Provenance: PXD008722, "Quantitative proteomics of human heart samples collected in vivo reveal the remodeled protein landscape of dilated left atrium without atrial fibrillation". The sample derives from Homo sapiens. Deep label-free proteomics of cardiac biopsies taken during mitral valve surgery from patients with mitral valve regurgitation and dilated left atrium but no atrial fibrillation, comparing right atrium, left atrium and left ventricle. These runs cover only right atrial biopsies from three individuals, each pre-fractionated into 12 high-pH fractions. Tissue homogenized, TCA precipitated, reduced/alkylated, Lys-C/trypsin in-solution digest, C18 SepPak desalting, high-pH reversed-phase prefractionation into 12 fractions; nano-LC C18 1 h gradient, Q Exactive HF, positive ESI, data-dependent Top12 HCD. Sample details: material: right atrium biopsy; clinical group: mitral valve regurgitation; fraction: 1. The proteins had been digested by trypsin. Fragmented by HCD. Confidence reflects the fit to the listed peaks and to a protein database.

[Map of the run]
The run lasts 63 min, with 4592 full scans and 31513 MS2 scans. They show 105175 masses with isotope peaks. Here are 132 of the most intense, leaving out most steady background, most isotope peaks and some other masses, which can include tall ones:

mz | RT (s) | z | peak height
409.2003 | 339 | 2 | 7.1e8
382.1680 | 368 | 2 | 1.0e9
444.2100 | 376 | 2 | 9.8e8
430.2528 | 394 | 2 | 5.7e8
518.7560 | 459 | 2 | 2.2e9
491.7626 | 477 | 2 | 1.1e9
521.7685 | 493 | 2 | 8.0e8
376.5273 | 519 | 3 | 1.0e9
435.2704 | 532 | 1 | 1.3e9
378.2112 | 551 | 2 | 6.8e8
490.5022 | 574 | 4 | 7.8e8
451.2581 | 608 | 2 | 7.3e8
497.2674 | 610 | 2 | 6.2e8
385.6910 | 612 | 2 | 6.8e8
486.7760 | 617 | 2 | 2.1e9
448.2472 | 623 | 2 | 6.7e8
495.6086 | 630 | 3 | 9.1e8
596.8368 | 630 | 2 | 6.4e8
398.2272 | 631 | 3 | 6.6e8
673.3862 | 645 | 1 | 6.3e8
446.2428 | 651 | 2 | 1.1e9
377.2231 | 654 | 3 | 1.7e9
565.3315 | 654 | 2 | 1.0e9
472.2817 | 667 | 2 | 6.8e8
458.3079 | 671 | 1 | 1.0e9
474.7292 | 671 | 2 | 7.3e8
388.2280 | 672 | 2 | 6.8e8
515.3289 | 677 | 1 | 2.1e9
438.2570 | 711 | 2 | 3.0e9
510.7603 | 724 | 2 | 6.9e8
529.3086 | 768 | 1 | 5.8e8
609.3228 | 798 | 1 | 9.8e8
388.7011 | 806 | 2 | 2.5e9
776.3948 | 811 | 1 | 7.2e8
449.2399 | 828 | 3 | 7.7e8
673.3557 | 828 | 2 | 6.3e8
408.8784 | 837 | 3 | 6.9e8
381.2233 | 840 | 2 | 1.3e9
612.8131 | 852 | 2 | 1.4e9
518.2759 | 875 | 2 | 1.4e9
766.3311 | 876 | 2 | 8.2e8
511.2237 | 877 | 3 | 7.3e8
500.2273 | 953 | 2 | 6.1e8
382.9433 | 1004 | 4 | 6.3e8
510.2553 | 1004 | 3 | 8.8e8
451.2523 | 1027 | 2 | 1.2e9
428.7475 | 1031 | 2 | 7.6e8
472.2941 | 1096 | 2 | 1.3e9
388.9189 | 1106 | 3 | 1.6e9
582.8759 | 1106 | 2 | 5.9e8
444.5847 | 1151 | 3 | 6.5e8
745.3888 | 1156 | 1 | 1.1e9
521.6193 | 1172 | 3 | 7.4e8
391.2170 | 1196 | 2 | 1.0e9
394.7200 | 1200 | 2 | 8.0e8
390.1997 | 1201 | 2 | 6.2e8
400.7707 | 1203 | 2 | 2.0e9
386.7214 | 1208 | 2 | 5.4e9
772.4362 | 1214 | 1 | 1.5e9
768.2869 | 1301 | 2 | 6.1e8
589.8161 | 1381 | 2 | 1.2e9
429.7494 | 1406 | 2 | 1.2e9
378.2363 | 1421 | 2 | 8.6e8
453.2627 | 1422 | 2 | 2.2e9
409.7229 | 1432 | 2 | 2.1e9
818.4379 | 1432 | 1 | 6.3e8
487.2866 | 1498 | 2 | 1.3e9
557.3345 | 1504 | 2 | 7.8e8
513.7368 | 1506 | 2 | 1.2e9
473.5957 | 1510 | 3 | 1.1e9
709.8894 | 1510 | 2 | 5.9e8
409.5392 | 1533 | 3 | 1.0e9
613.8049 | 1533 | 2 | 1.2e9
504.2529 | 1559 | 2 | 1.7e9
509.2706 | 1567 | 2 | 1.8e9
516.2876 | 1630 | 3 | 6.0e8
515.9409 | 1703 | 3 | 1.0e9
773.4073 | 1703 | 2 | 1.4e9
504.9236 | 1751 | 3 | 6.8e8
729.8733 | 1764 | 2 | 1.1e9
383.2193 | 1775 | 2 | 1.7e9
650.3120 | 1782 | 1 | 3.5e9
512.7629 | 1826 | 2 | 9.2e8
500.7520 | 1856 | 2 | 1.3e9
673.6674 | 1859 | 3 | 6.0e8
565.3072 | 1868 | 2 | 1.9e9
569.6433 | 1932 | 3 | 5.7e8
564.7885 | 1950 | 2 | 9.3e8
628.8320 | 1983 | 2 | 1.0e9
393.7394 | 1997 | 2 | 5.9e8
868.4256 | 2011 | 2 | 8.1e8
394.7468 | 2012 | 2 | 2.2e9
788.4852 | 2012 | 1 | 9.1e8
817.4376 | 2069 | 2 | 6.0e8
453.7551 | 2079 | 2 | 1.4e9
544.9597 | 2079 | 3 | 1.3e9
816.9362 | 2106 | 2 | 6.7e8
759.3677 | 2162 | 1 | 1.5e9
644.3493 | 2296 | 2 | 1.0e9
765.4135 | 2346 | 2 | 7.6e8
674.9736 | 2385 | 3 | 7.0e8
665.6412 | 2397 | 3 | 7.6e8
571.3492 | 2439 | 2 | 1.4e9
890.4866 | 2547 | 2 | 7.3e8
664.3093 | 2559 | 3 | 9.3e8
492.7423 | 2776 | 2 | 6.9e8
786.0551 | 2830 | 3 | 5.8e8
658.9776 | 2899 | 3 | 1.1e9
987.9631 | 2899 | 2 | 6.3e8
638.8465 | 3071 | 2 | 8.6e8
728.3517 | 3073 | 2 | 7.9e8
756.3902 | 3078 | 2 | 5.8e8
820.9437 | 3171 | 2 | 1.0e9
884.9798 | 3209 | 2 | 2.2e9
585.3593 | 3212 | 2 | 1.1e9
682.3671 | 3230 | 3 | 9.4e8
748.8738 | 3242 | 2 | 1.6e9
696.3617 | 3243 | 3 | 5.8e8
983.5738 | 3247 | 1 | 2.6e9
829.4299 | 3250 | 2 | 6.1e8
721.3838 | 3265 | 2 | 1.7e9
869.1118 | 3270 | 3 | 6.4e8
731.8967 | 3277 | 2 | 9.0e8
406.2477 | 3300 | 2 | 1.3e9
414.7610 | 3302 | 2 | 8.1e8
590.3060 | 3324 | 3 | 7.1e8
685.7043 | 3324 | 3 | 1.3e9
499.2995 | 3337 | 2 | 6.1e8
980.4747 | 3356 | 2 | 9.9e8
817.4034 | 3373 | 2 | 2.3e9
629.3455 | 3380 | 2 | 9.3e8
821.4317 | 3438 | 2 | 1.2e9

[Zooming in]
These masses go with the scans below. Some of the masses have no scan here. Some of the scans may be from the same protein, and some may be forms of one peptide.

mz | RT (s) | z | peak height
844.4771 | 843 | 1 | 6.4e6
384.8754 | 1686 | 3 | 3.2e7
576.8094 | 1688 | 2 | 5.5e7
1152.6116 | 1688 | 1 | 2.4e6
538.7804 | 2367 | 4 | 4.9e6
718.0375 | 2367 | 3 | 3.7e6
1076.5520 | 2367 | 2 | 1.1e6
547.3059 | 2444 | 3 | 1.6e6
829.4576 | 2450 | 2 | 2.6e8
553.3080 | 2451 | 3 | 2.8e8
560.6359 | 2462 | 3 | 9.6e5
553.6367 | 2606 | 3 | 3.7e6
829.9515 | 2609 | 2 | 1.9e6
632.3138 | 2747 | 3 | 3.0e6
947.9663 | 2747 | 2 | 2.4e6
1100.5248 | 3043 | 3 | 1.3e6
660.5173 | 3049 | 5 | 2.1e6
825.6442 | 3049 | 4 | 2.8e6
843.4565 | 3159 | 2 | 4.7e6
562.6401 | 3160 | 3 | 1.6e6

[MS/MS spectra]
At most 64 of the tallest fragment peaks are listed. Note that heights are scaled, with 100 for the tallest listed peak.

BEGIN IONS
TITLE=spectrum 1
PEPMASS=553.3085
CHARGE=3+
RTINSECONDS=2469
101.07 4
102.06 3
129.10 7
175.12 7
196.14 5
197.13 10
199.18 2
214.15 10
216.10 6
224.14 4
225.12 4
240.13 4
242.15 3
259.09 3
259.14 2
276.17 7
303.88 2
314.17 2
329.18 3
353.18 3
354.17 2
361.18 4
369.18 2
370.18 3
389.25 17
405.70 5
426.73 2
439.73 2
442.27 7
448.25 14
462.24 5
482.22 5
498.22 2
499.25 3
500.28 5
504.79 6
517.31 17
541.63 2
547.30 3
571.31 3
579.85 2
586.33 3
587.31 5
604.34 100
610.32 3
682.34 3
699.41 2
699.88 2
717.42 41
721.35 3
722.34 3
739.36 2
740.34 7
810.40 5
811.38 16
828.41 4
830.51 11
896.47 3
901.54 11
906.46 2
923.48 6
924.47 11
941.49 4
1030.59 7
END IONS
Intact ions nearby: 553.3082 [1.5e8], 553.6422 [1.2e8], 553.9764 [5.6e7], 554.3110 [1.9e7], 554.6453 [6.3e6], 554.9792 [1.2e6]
Labelled peaks:
101.07: a1
102.06: Imm-E
175.12: y1
214.15: a2
216.10: int SQ
224.14: b2-H2O
225.12: b2-NH3
242.15: b2
259.09: int EE
259.14: y2-NH3
276.17: y2
314.17: int EAL
329.18: int KEA
353.18: b3-H2O
354.17: b3-NH3
370.18: b6-H2O^2
389.25: y3
405.70: b7-H2O^2
442.27: int KEAL
462.24: b8-H2O^2
482.22: b4-H2O
500.28: y4-NH3
517.31: y4
547.30: precursor-H2O^3
571.31: b10^2
579.85: y10^2
586.33: y5-H2O
587.31: y5-NH3
604.34: y5
610.32: b5-H2O
699.41: y6-H2O
699.88: y12-H2O^2
717.42: y6
739.36: b6-H2O
740.34: b6-NH3
810.40: b7-H2O
811.38: b7-NH3
828.41: b7
830.51: y7
901.54: y8
923.48: b8-H2O
924.47: b8-NH3
941.49: b8
1030.59: y9
Suggested sequence: QLEEKEALISQLTR
Confidence: near certain
Not ruled out: nothing close

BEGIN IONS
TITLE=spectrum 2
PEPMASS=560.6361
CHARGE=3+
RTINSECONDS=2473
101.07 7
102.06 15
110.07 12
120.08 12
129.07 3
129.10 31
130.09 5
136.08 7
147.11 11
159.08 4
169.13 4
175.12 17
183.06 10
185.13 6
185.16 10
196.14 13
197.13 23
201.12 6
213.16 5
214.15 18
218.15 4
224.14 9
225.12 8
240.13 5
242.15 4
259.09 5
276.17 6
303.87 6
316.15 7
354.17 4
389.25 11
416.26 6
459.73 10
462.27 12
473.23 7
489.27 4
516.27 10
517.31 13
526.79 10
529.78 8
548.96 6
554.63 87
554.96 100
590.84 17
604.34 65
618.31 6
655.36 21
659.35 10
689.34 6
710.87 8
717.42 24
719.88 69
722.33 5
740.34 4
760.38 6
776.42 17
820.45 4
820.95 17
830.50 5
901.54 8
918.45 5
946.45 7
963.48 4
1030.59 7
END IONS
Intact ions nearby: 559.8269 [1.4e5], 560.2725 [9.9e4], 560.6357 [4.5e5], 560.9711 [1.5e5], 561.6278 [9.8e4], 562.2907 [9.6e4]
Relative to scan 1, the neutral mass is about 21.98 Da heavier. Recurring here: that scan's y1, y2, y3, y4, y5, y6, y7 and y8. Shifted by that mass, divided by the ion's charge: that scan's b8 to 963.48, y10^2 to 590.84.
Labelled peaks:
101.07: a1
102.06: Imm-E
175.12: y1
185.13: int AL
201.12: int IS
214.15: a2
224.14: b2-H2O
225.12: b2-NH3
242.15: b2
259.09: int EE
276.17: y2
354.17: b3-NH3
389.25: y3
473.23: b8-H2O^2
517.31: y4
526.79: y9^2
529.78: b9-H2O^2
554.63: precursor-H2O^3
554.96: precursor-NH3^3
590.84: y10^2
604.34: y5
655.36: y11^2
710.87: y12-H2O^2
717.42: y6
719.88: y12^2
776.42: y13^2
830.50: y7
901.54: y8
946.45: b8-NH3
963.48: b8
Suggested sequence: QLEEKEALISQLTR with a sodium ion in place of a proton (+21.982 Da); the site is not settled
Confidence: very likely
Not ruled out: nothing close

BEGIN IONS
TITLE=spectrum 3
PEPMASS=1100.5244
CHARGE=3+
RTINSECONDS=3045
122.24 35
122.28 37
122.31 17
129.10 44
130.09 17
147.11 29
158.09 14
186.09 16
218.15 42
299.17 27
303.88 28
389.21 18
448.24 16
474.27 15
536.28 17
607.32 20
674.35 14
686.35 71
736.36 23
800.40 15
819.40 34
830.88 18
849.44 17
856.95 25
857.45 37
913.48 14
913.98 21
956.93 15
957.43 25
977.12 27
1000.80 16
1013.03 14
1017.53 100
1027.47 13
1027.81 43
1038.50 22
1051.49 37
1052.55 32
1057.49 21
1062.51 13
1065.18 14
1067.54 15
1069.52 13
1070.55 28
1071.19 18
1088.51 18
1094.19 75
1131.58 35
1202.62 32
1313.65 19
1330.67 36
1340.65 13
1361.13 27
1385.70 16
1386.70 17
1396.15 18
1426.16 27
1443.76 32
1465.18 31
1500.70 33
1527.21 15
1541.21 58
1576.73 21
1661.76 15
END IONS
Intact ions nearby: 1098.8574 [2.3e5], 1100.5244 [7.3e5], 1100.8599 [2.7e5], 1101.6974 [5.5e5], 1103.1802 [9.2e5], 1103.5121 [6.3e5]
Labelled peaks:
129.10: y1-H2O
130.09: y1-NH3
147.11: y1
158.09: a2
186.09: b2
218.15: y2
299.17: b3
448.24: y4
819.40: y13^2
830.88: b15^2
956.93: y15^2
957.43: y15^2 iso1
1094.19: precursor-NH3^3
1361.13: b23^2
1385.70: b13
1386.70: b13 iso1
1396.15: y23^2
Suggested sequence: NALAHALQSARHDC(+57.02)DLLREQYEEETEAK with an M+2 precursor
Confidence: very likely
Not ruled out: nothing close

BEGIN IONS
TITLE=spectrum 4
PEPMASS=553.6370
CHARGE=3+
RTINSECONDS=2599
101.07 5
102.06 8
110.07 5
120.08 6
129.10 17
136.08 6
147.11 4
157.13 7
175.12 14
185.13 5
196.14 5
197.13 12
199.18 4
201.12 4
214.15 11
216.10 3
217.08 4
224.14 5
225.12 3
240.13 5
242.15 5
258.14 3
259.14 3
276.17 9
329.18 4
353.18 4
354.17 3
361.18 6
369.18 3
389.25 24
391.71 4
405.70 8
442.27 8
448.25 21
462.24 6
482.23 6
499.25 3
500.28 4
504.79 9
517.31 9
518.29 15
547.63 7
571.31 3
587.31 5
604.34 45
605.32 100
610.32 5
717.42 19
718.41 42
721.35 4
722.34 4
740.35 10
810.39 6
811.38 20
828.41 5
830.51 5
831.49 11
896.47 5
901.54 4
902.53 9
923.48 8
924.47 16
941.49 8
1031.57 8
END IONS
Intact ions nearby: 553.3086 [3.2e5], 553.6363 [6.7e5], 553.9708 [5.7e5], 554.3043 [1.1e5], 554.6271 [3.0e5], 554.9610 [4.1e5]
Relative to scan 1, this peptide measures about 0.99 Da heavier. Recurring here: that scan's b2, b7, b8, b10^2, y1, y2 and y3. Moved by the same mass: scan 1's y4 to 518.29, y5 to 605.32, y6 to 718.41, y7 to 831.49, y8 to 902.53.
Labelled peaks:
101.07: a1
102.06: Imm-E
157.13: int AL-CO
175.12: y1
185.13: int AL
201.12: int IS
214.15: a2
217.08: int SQ(+0.98)
224.14: b2-H2O
225.12: b2-NH3
240.13: int EK-H2O
242.15: b2
258.14: int EK
259.14: y2-NH3
276.17: y2
329.18: int KEA
353.18: b3-H2O
354.17: b3-NH3
389.25: y3
405.70: b7-H2O^2
442.27: int KEAL
462.24: b8-H2O^2
482.23: b4-H2O
500.28: y4-H2O
518.29: y4
547.63: precursor-H2O^3
571.31: b10^2
587.31: y5-H2O
605.32: y5
610.32: b5-H2O
718.41: y6
740.35: b6-NH3
810.39: b7-H2O
811.38: b7-NH3
828.41: b7
831.49: y7
902.53: y8
923.48: b8-H2O
924.47: b8-NH3
941.49: b8
1031.57: y9
Suggested sequence: QLEEKEALISQ(+0.98)LTR
Confidence: near certain
Not ruled out: nothing close

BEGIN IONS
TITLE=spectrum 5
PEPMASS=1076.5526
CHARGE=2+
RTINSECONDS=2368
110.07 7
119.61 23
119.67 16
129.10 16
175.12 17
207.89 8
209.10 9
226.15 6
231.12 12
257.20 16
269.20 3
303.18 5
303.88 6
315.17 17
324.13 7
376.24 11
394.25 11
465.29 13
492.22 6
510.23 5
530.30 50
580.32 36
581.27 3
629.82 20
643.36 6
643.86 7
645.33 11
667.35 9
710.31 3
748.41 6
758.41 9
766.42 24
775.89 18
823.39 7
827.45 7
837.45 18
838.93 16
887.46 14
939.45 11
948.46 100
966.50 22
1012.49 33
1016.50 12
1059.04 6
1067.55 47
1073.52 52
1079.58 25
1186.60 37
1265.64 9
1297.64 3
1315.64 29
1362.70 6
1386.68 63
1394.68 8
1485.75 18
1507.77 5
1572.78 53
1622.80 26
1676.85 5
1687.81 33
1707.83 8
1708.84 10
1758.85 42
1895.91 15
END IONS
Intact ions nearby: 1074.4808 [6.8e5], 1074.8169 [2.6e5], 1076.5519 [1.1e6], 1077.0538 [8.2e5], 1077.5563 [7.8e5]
Labelled peaks:
110.07: Imm-H
175.12: y1
209.10: int HA
257.20: b2
303.18: y2
324.13: int HAD
376.24: b3-H2O
394.25: b3
465.29: b4
530.30: y4
580.32: b5
645.33: y5
667.35: b6
748.41: b7-H2O
758.41: y6
766.42: b7
837.45: b8
887.46: y7
939.45: y17-H2O^2
948.46: y17^2
966.50: b9
1012.49: y18^2
1016.50: y8
1067.55: precursor-H2O^2
1073.52: y9
1079.58: b10
1186.60: y10
1265.64: b12
1297.64: y11-H2O
1315.64: y11
1386.68: y12
1394.68: b13
1485.75: y13
1507.77: b14
1572.78: y14
1622.80: b15
1687.81: y15
1758.85: y16
1895.91: y17
Suggested sequence: KKHADSVAELGEQ(+0.98)IDNLQR
Confidence: near certain
Not ruled out: nothing close

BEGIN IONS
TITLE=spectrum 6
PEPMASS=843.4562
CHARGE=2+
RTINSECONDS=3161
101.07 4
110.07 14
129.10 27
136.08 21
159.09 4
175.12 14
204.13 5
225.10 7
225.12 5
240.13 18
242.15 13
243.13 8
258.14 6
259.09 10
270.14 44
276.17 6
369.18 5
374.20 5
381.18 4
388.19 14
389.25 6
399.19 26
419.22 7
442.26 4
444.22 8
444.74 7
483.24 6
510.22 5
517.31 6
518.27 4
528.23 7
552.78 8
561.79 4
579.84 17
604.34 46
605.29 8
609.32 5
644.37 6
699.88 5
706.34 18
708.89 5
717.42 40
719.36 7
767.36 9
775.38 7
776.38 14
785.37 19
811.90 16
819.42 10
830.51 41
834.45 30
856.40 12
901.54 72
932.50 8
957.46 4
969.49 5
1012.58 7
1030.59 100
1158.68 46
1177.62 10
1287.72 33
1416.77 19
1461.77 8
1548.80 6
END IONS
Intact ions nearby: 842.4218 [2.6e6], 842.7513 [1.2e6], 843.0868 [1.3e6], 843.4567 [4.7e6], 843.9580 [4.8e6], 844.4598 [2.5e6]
Against scan 1, this peptide measures about 27.99 Da heavier. Recurring here: that scan's y3, y4, y5, y6, y7, y8, y9 and y10^2. Shifted by that mass: scan 1's b2 to 270.14, b7 to 856.40, b8 to 969.49.
Labelled peaks:
101.07: Imm-Q
175.12: y1
225.12: int LE-H2O
240.13: int EK-H2O
242.15: a2
243.13: int LE
258.14: int EK
259.09: int EE
270.14: b2
276.17: y2
381.18: b3-H2O
389.25: y3
399.19: b3
442.26: int KEAL
510.22: b4-H2O
517.31: y4
528.23: b4
579.84: y10^2
604.34: y5
644.37: y11^2
699.88: y12-H2O^2
708.89: y12^2
717.42: y6
767.36: b6-H2O
785.37: b6
830.51: y7
834.45: precursor-H2O^2
856.40: b7
901.54: y8
969.49: b8
1012.58: y9-H2O
1030.59: y9
1158.68: y10
1287.72: y11
1416.77: y12
Suggested sequence: (+27.99)-QLEEKEALISQLTR
Confidence: very likely
Not ruled out: nothing close

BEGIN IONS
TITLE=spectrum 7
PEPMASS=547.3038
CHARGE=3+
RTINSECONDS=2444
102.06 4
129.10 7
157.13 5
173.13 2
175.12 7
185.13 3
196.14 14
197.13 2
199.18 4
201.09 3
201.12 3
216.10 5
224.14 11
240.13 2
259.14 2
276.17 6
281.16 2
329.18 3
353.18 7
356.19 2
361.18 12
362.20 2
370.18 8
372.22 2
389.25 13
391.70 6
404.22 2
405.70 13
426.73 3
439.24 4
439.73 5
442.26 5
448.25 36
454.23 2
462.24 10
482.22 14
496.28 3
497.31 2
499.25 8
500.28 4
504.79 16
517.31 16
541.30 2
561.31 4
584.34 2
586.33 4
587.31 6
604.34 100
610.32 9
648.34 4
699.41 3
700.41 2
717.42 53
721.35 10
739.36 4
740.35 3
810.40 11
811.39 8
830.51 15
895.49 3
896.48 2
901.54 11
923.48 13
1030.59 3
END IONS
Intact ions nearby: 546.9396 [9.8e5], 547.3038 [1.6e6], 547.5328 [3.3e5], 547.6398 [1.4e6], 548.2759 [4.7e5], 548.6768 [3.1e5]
Against scan 1, this peptide measures about 18.01 Da lighter. The peaks in common include that scan's y2, y3, y4, y5, y6, y7, y8 and y9. Shifted by that mass: scan 1's b7 to 810.40, b8 to 923.48.
Labelled peaks:
102.06: Imm-E
157.13: int AL-CO
173.13: int IS-CO
175.12: y1
185.13: int AL
201.09: int EA
201.12: int IS
216.10: int SQ
224.14: b2-H2O
259.14: y2-NH3
276.17: y2
329.18: int KEA
353.18: b3
361.18: b6-H2O^2
370.18: b6^2
372.22: y3-NH3
389.25: y3
405.70: b7^2
442.26: int KEAL
454.23: a4
462.24: b8^2
482.22: b4
500.28: y4-NH3
517.31: y4
541.30: precursor-H2O^3
586.33: y5-H2O
587.31: y5-NH3
604.34: y5
610.32: b5
699.41: y6-H2O
717.42: y6
721.35: b6-H2O
739.36: b6
810.40: b7
830.51: y7
895.49: a8
901.54: y8
923.48: b8
1030.59: y9
Suggested sequence: QLE(-18.01)EKEALISQLTR
Confidence: toss-up
Not ruled out: QLEE(-18.01)KEALISQLTR, long shot
Same sequence; the site is what is uncertain.

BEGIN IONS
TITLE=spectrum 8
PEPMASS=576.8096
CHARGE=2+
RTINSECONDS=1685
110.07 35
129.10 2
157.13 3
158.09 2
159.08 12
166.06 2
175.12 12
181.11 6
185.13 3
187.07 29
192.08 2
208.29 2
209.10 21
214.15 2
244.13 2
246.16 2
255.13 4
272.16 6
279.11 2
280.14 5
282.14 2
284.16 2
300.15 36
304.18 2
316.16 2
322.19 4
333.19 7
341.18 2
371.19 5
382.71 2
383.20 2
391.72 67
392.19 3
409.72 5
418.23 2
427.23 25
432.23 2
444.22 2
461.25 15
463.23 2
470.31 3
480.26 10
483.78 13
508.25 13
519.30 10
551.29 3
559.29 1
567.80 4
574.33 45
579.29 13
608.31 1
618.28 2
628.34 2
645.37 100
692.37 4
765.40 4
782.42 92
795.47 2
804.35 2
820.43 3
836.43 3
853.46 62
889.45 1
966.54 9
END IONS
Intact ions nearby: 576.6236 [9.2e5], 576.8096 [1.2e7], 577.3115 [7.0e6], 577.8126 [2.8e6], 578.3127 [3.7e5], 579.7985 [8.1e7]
Labelled peaks:
110.07: Imm-H
157.13: int AL-CO
158.09: y1-NH3
159.08: a2
175.12: y1
181.11: int AH-CO
185.13: int AL
187.07: b2
209.10: int AH
246.16: y2
272.16: a3
280.14: int AHA
282.14: b3-H2O
300.15: b3
316.16: y3-NH3
322.19: int LAH
333.19: y3
371.19: b4
382.71: y7-H2O^2
383.20: y7-NH3^2
391.72: y7^2
418.23: y8-H2O^2
427.23: y8^2
444.22: y4-NH3
461.25: y4
480.26: a5
483.78: y9^2
508.25: b5
519.30: y10^2
551.29: a6
567.80: precursor-H2O^2
574.33: y5
579.29: b6
628.34: y6-NH3
645.37: y6
692.37: b7
765.40: y7-NH3
782.42: y7
820.43: b8
836.43: y8-NH3
853.46: y8
889.45: b9-H2O
966.54: y9
Suggested sequence: N(+0.98)ALAHALQSAR
Confidence: near certain
Not ruled out: nothing close

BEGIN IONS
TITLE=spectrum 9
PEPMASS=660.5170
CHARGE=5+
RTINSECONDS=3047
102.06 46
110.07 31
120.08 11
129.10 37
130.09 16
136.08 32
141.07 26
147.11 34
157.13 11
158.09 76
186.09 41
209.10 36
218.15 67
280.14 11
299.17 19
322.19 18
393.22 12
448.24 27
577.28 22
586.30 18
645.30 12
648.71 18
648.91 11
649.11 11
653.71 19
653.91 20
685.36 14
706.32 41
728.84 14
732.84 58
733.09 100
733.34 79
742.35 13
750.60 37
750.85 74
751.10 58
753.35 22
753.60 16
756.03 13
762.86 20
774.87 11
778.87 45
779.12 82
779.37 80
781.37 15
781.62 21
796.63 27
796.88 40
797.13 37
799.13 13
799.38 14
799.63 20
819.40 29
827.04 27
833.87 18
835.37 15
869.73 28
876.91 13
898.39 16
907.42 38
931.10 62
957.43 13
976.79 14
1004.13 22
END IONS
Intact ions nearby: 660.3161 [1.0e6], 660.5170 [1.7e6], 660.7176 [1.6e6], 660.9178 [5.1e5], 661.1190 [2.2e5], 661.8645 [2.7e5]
Labelled peaks:
102.06: Imm-E
110.07: Imm-H
129.10: y1-H2O
130.09: y1-NH3
136.08: Imm-Y
147.11: y1
158.09: a2
186.09: b2
218.15: y2
280.14: y5-H2O^2
299.17: b3
322.19: int LAH
393.22: int ALAH
448.24: y4
577.28: y5
706.32: y6
762.86: y12^2
819.40: y13^2
827.04: y20^3
835.37: y7
869.73: y21^3
876.91: y14^2
907.42: y22^3
931.10: y23^3
976.79: y24^3
Suggested sequence: NALAHALQSARHDC(+57.02)DLLREQYEEETEAK with an M+1 precursor
Confidence: near certain
Not ruled out: nothing close

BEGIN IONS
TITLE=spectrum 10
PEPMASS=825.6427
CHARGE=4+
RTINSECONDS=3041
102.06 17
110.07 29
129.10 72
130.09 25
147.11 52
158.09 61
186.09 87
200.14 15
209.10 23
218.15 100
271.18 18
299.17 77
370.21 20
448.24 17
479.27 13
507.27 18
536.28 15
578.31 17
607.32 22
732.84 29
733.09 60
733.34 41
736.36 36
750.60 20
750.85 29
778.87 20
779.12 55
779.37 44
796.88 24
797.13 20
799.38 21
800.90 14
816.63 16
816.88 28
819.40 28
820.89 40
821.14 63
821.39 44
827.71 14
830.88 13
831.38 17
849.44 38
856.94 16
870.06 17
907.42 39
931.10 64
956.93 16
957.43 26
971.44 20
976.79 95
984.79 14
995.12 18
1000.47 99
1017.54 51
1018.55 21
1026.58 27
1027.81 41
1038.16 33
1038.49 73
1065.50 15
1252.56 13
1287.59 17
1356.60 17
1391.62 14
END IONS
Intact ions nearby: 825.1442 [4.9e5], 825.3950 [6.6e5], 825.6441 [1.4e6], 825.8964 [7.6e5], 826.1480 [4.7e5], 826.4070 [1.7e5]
Labelled peaks:
102.06: Imm-E
110.07: Imm-H
129.10: y1-H2O
130.09: y1-NH3
147.11: y1
158.09: a2
186.09: b2
200.14: y2-H2O
209.10: int AH
218.15: y2
271.18: a3
299.17: b3
370.21: b4
448.24: y4
479.27: a5
507.27: b5
578.31: b6
750.60: y25^4
750.85: y25^4 iso1
778.87: y26^4
779.12: y26^4 iso1
779.37: y26^4 iso2
819.40: y13^2
820.89: precursor-NH3^4
821.14: precursor-NH3^4 iso1
821.39: precursor-NH3^4 iso2
830.88: b15^2
831.38: b15^2 iso1
907.42: y22^3
931.10: y23^3
956.93: y15^2
957.43: y15^2 iso1
976.79: y24^3
1000.47: y25^3
1038.16: y26^3
1038.49: y26^3 iso1
Suggested sequence: NALAHALQSARHDC(+57.02)DLLREQYEEETEAK with an M+2 precursor
Confidence: likely
Not ruled out: NALAHALQ(+0.98)SARHDC(+57.02)DLLREQYEEETEAK with an M+1 precursor, long shot
The 1 Da shift has two readings: isotope or deamidation.

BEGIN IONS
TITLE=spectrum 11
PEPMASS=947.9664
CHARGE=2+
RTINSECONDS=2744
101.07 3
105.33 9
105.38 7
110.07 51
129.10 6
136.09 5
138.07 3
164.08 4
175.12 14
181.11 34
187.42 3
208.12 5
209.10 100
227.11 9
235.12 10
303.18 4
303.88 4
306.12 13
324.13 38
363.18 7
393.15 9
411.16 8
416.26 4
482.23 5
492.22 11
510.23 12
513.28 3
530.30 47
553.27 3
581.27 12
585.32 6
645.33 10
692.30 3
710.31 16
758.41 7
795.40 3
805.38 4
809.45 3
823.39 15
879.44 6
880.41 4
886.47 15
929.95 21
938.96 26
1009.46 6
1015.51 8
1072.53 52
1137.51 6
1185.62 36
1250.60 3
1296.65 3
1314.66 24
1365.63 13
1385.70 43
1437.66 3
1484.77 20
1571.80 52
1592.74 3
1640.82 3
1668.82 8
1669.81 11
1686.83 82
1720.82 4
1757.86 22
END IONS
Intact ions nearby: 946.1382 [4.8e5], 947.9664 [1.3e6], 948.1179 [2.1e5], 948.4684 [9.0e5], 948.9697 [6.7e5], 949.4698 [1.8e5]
Compared with scan 5, this peptide measures about 257.17 Da lighter. The peaks in common include that scan's y1, y2, y4, y5 and y6. Moved by the same mass: scan 5's b13 to 1137.51 (b11 here), b14 to 1250.60 (b12 here), b15 to 1365.63 (b13 here).
Labelled peaks:
101.07: Imm-Q
110.07: Imm-H
175.12: y1
181.11: a2
209.10: b2
303.18: y2
306.12: b3-H2O
324.13: b3
393.15: b4-H2O
411.16: b4
416.26: y3
482.23: a5
492.22: b5-H2O
510.23: b5
513.28: y4-NH3
530.30: y4
553.27: a6
581.27: b6
645.33: y5
692.30: b7-H2O
710.31: b7
758.41: y6
795.40: a8
805.38: b8-H2O
823.39: b8
879.44: y16^2
880.41: b9
886.47: y7
938.96: precursor-H2O^2
1009.46: b10
1015.51: y8
1072.53: y9
1137.51: b11
1185.62: y10
1250.60: b12
1296.65: y11-H2O
1314.66: y11
1365.63: b13
1385.70: y12
1484.77: y13
1571.80: y14
1592.74: b15
1668.82: y15-H2O
1669.81: y15-NH3
1686.83: y15
1720.82: b16
1757.86: y16
Suggested sequence: HADSVAELGEQIDNLQR
Confidence: near certain
Not ruled out: nothing close

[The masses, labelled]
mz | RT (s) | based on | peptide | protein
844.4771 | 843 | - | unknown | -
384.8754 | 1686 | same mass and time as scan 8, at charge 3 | N(+0.98)ALAHALQSAR | MYH6 (or a close relative)
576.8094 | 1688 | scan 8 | N(+0.98)ALAHALQSAR | MYH6 (or a close relative)
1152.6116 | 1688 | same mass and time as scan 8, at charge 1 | N(+0.98)ALAHALQSAR | MYH6 (or a close relative)
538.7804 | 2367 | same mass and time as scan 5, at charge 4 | KKHADSVAELGEQ(+0.98)IDNLQR | MYH6 (or a close relative)
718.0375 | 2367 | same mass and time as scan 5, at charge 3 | KKHADSVAELGEQ(+0.98)IDNLQR | MYH6 (or a close relative)
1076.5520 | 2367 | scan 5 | KKHADSVAELGEQ(+0.98)IDNLQR | MYH6 (or a close relative)
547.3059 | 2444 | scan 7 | QLE(-18.01)EKEALISQLTR (site uncertain) | MYH6
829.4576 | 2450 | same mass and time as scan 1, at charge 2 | QLEEKEALISQLTR | MYH6
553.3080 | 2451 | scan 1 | QLEEKEALISQLTR | MYH6
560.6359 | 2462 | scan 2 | QLEEKEALISQLTR, carrying a sodium ion in place of a proton (+21.982 Da) at an undetermined site | MYH6
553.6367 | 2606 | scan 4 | QLEEKEALISQ(+0.98)LTR | MYH6
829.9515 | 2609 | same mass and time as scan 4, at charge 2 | QLEEKEALISQ(+0.98)LTR | MYH6
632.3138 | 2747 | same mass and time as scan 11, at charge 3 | HADSVAELGEQIDNLQR | MYH6 (or a close relative)
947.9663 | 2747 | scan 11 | HADSVAELGEQIDNLQR | MYH6 (or a close relative)
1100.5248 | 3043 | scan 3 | NALAHALQSARHDC(+57.02)DLLREQYEEETEAK with an M+2 precursor | MYH6 (or a close relative)
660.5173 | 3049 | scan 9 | NALAHALQSARHDC(+57.02)DLLREQYEEETEAK with an M+1 precursor | MYH6 (or a close relative)
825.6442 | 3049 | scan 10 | NALAHALQSARHDC(+57.02)DLLREQYEEETEAK with an M+2 precursor (uncertain) | MYH6 (or a close relative)
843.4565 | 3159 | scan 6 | (+27.99)-QLEEKEALISQLTR | MYH6
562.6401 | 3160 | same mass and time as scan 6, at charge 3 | (+27.99)-QLEEKEALISQLTR | MYH6

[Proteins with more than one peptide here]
- Scans 1, 2, 3, 4, 5, 6, 7, 8, 9, 10 and 11: 5 peptides of Myosin-6 (MYH6, P13533). These scans cover residues 1196-1214, 1292-1305 and 1329-1356 of its 1939 residues. 4 of the peptides could also come from a close relative.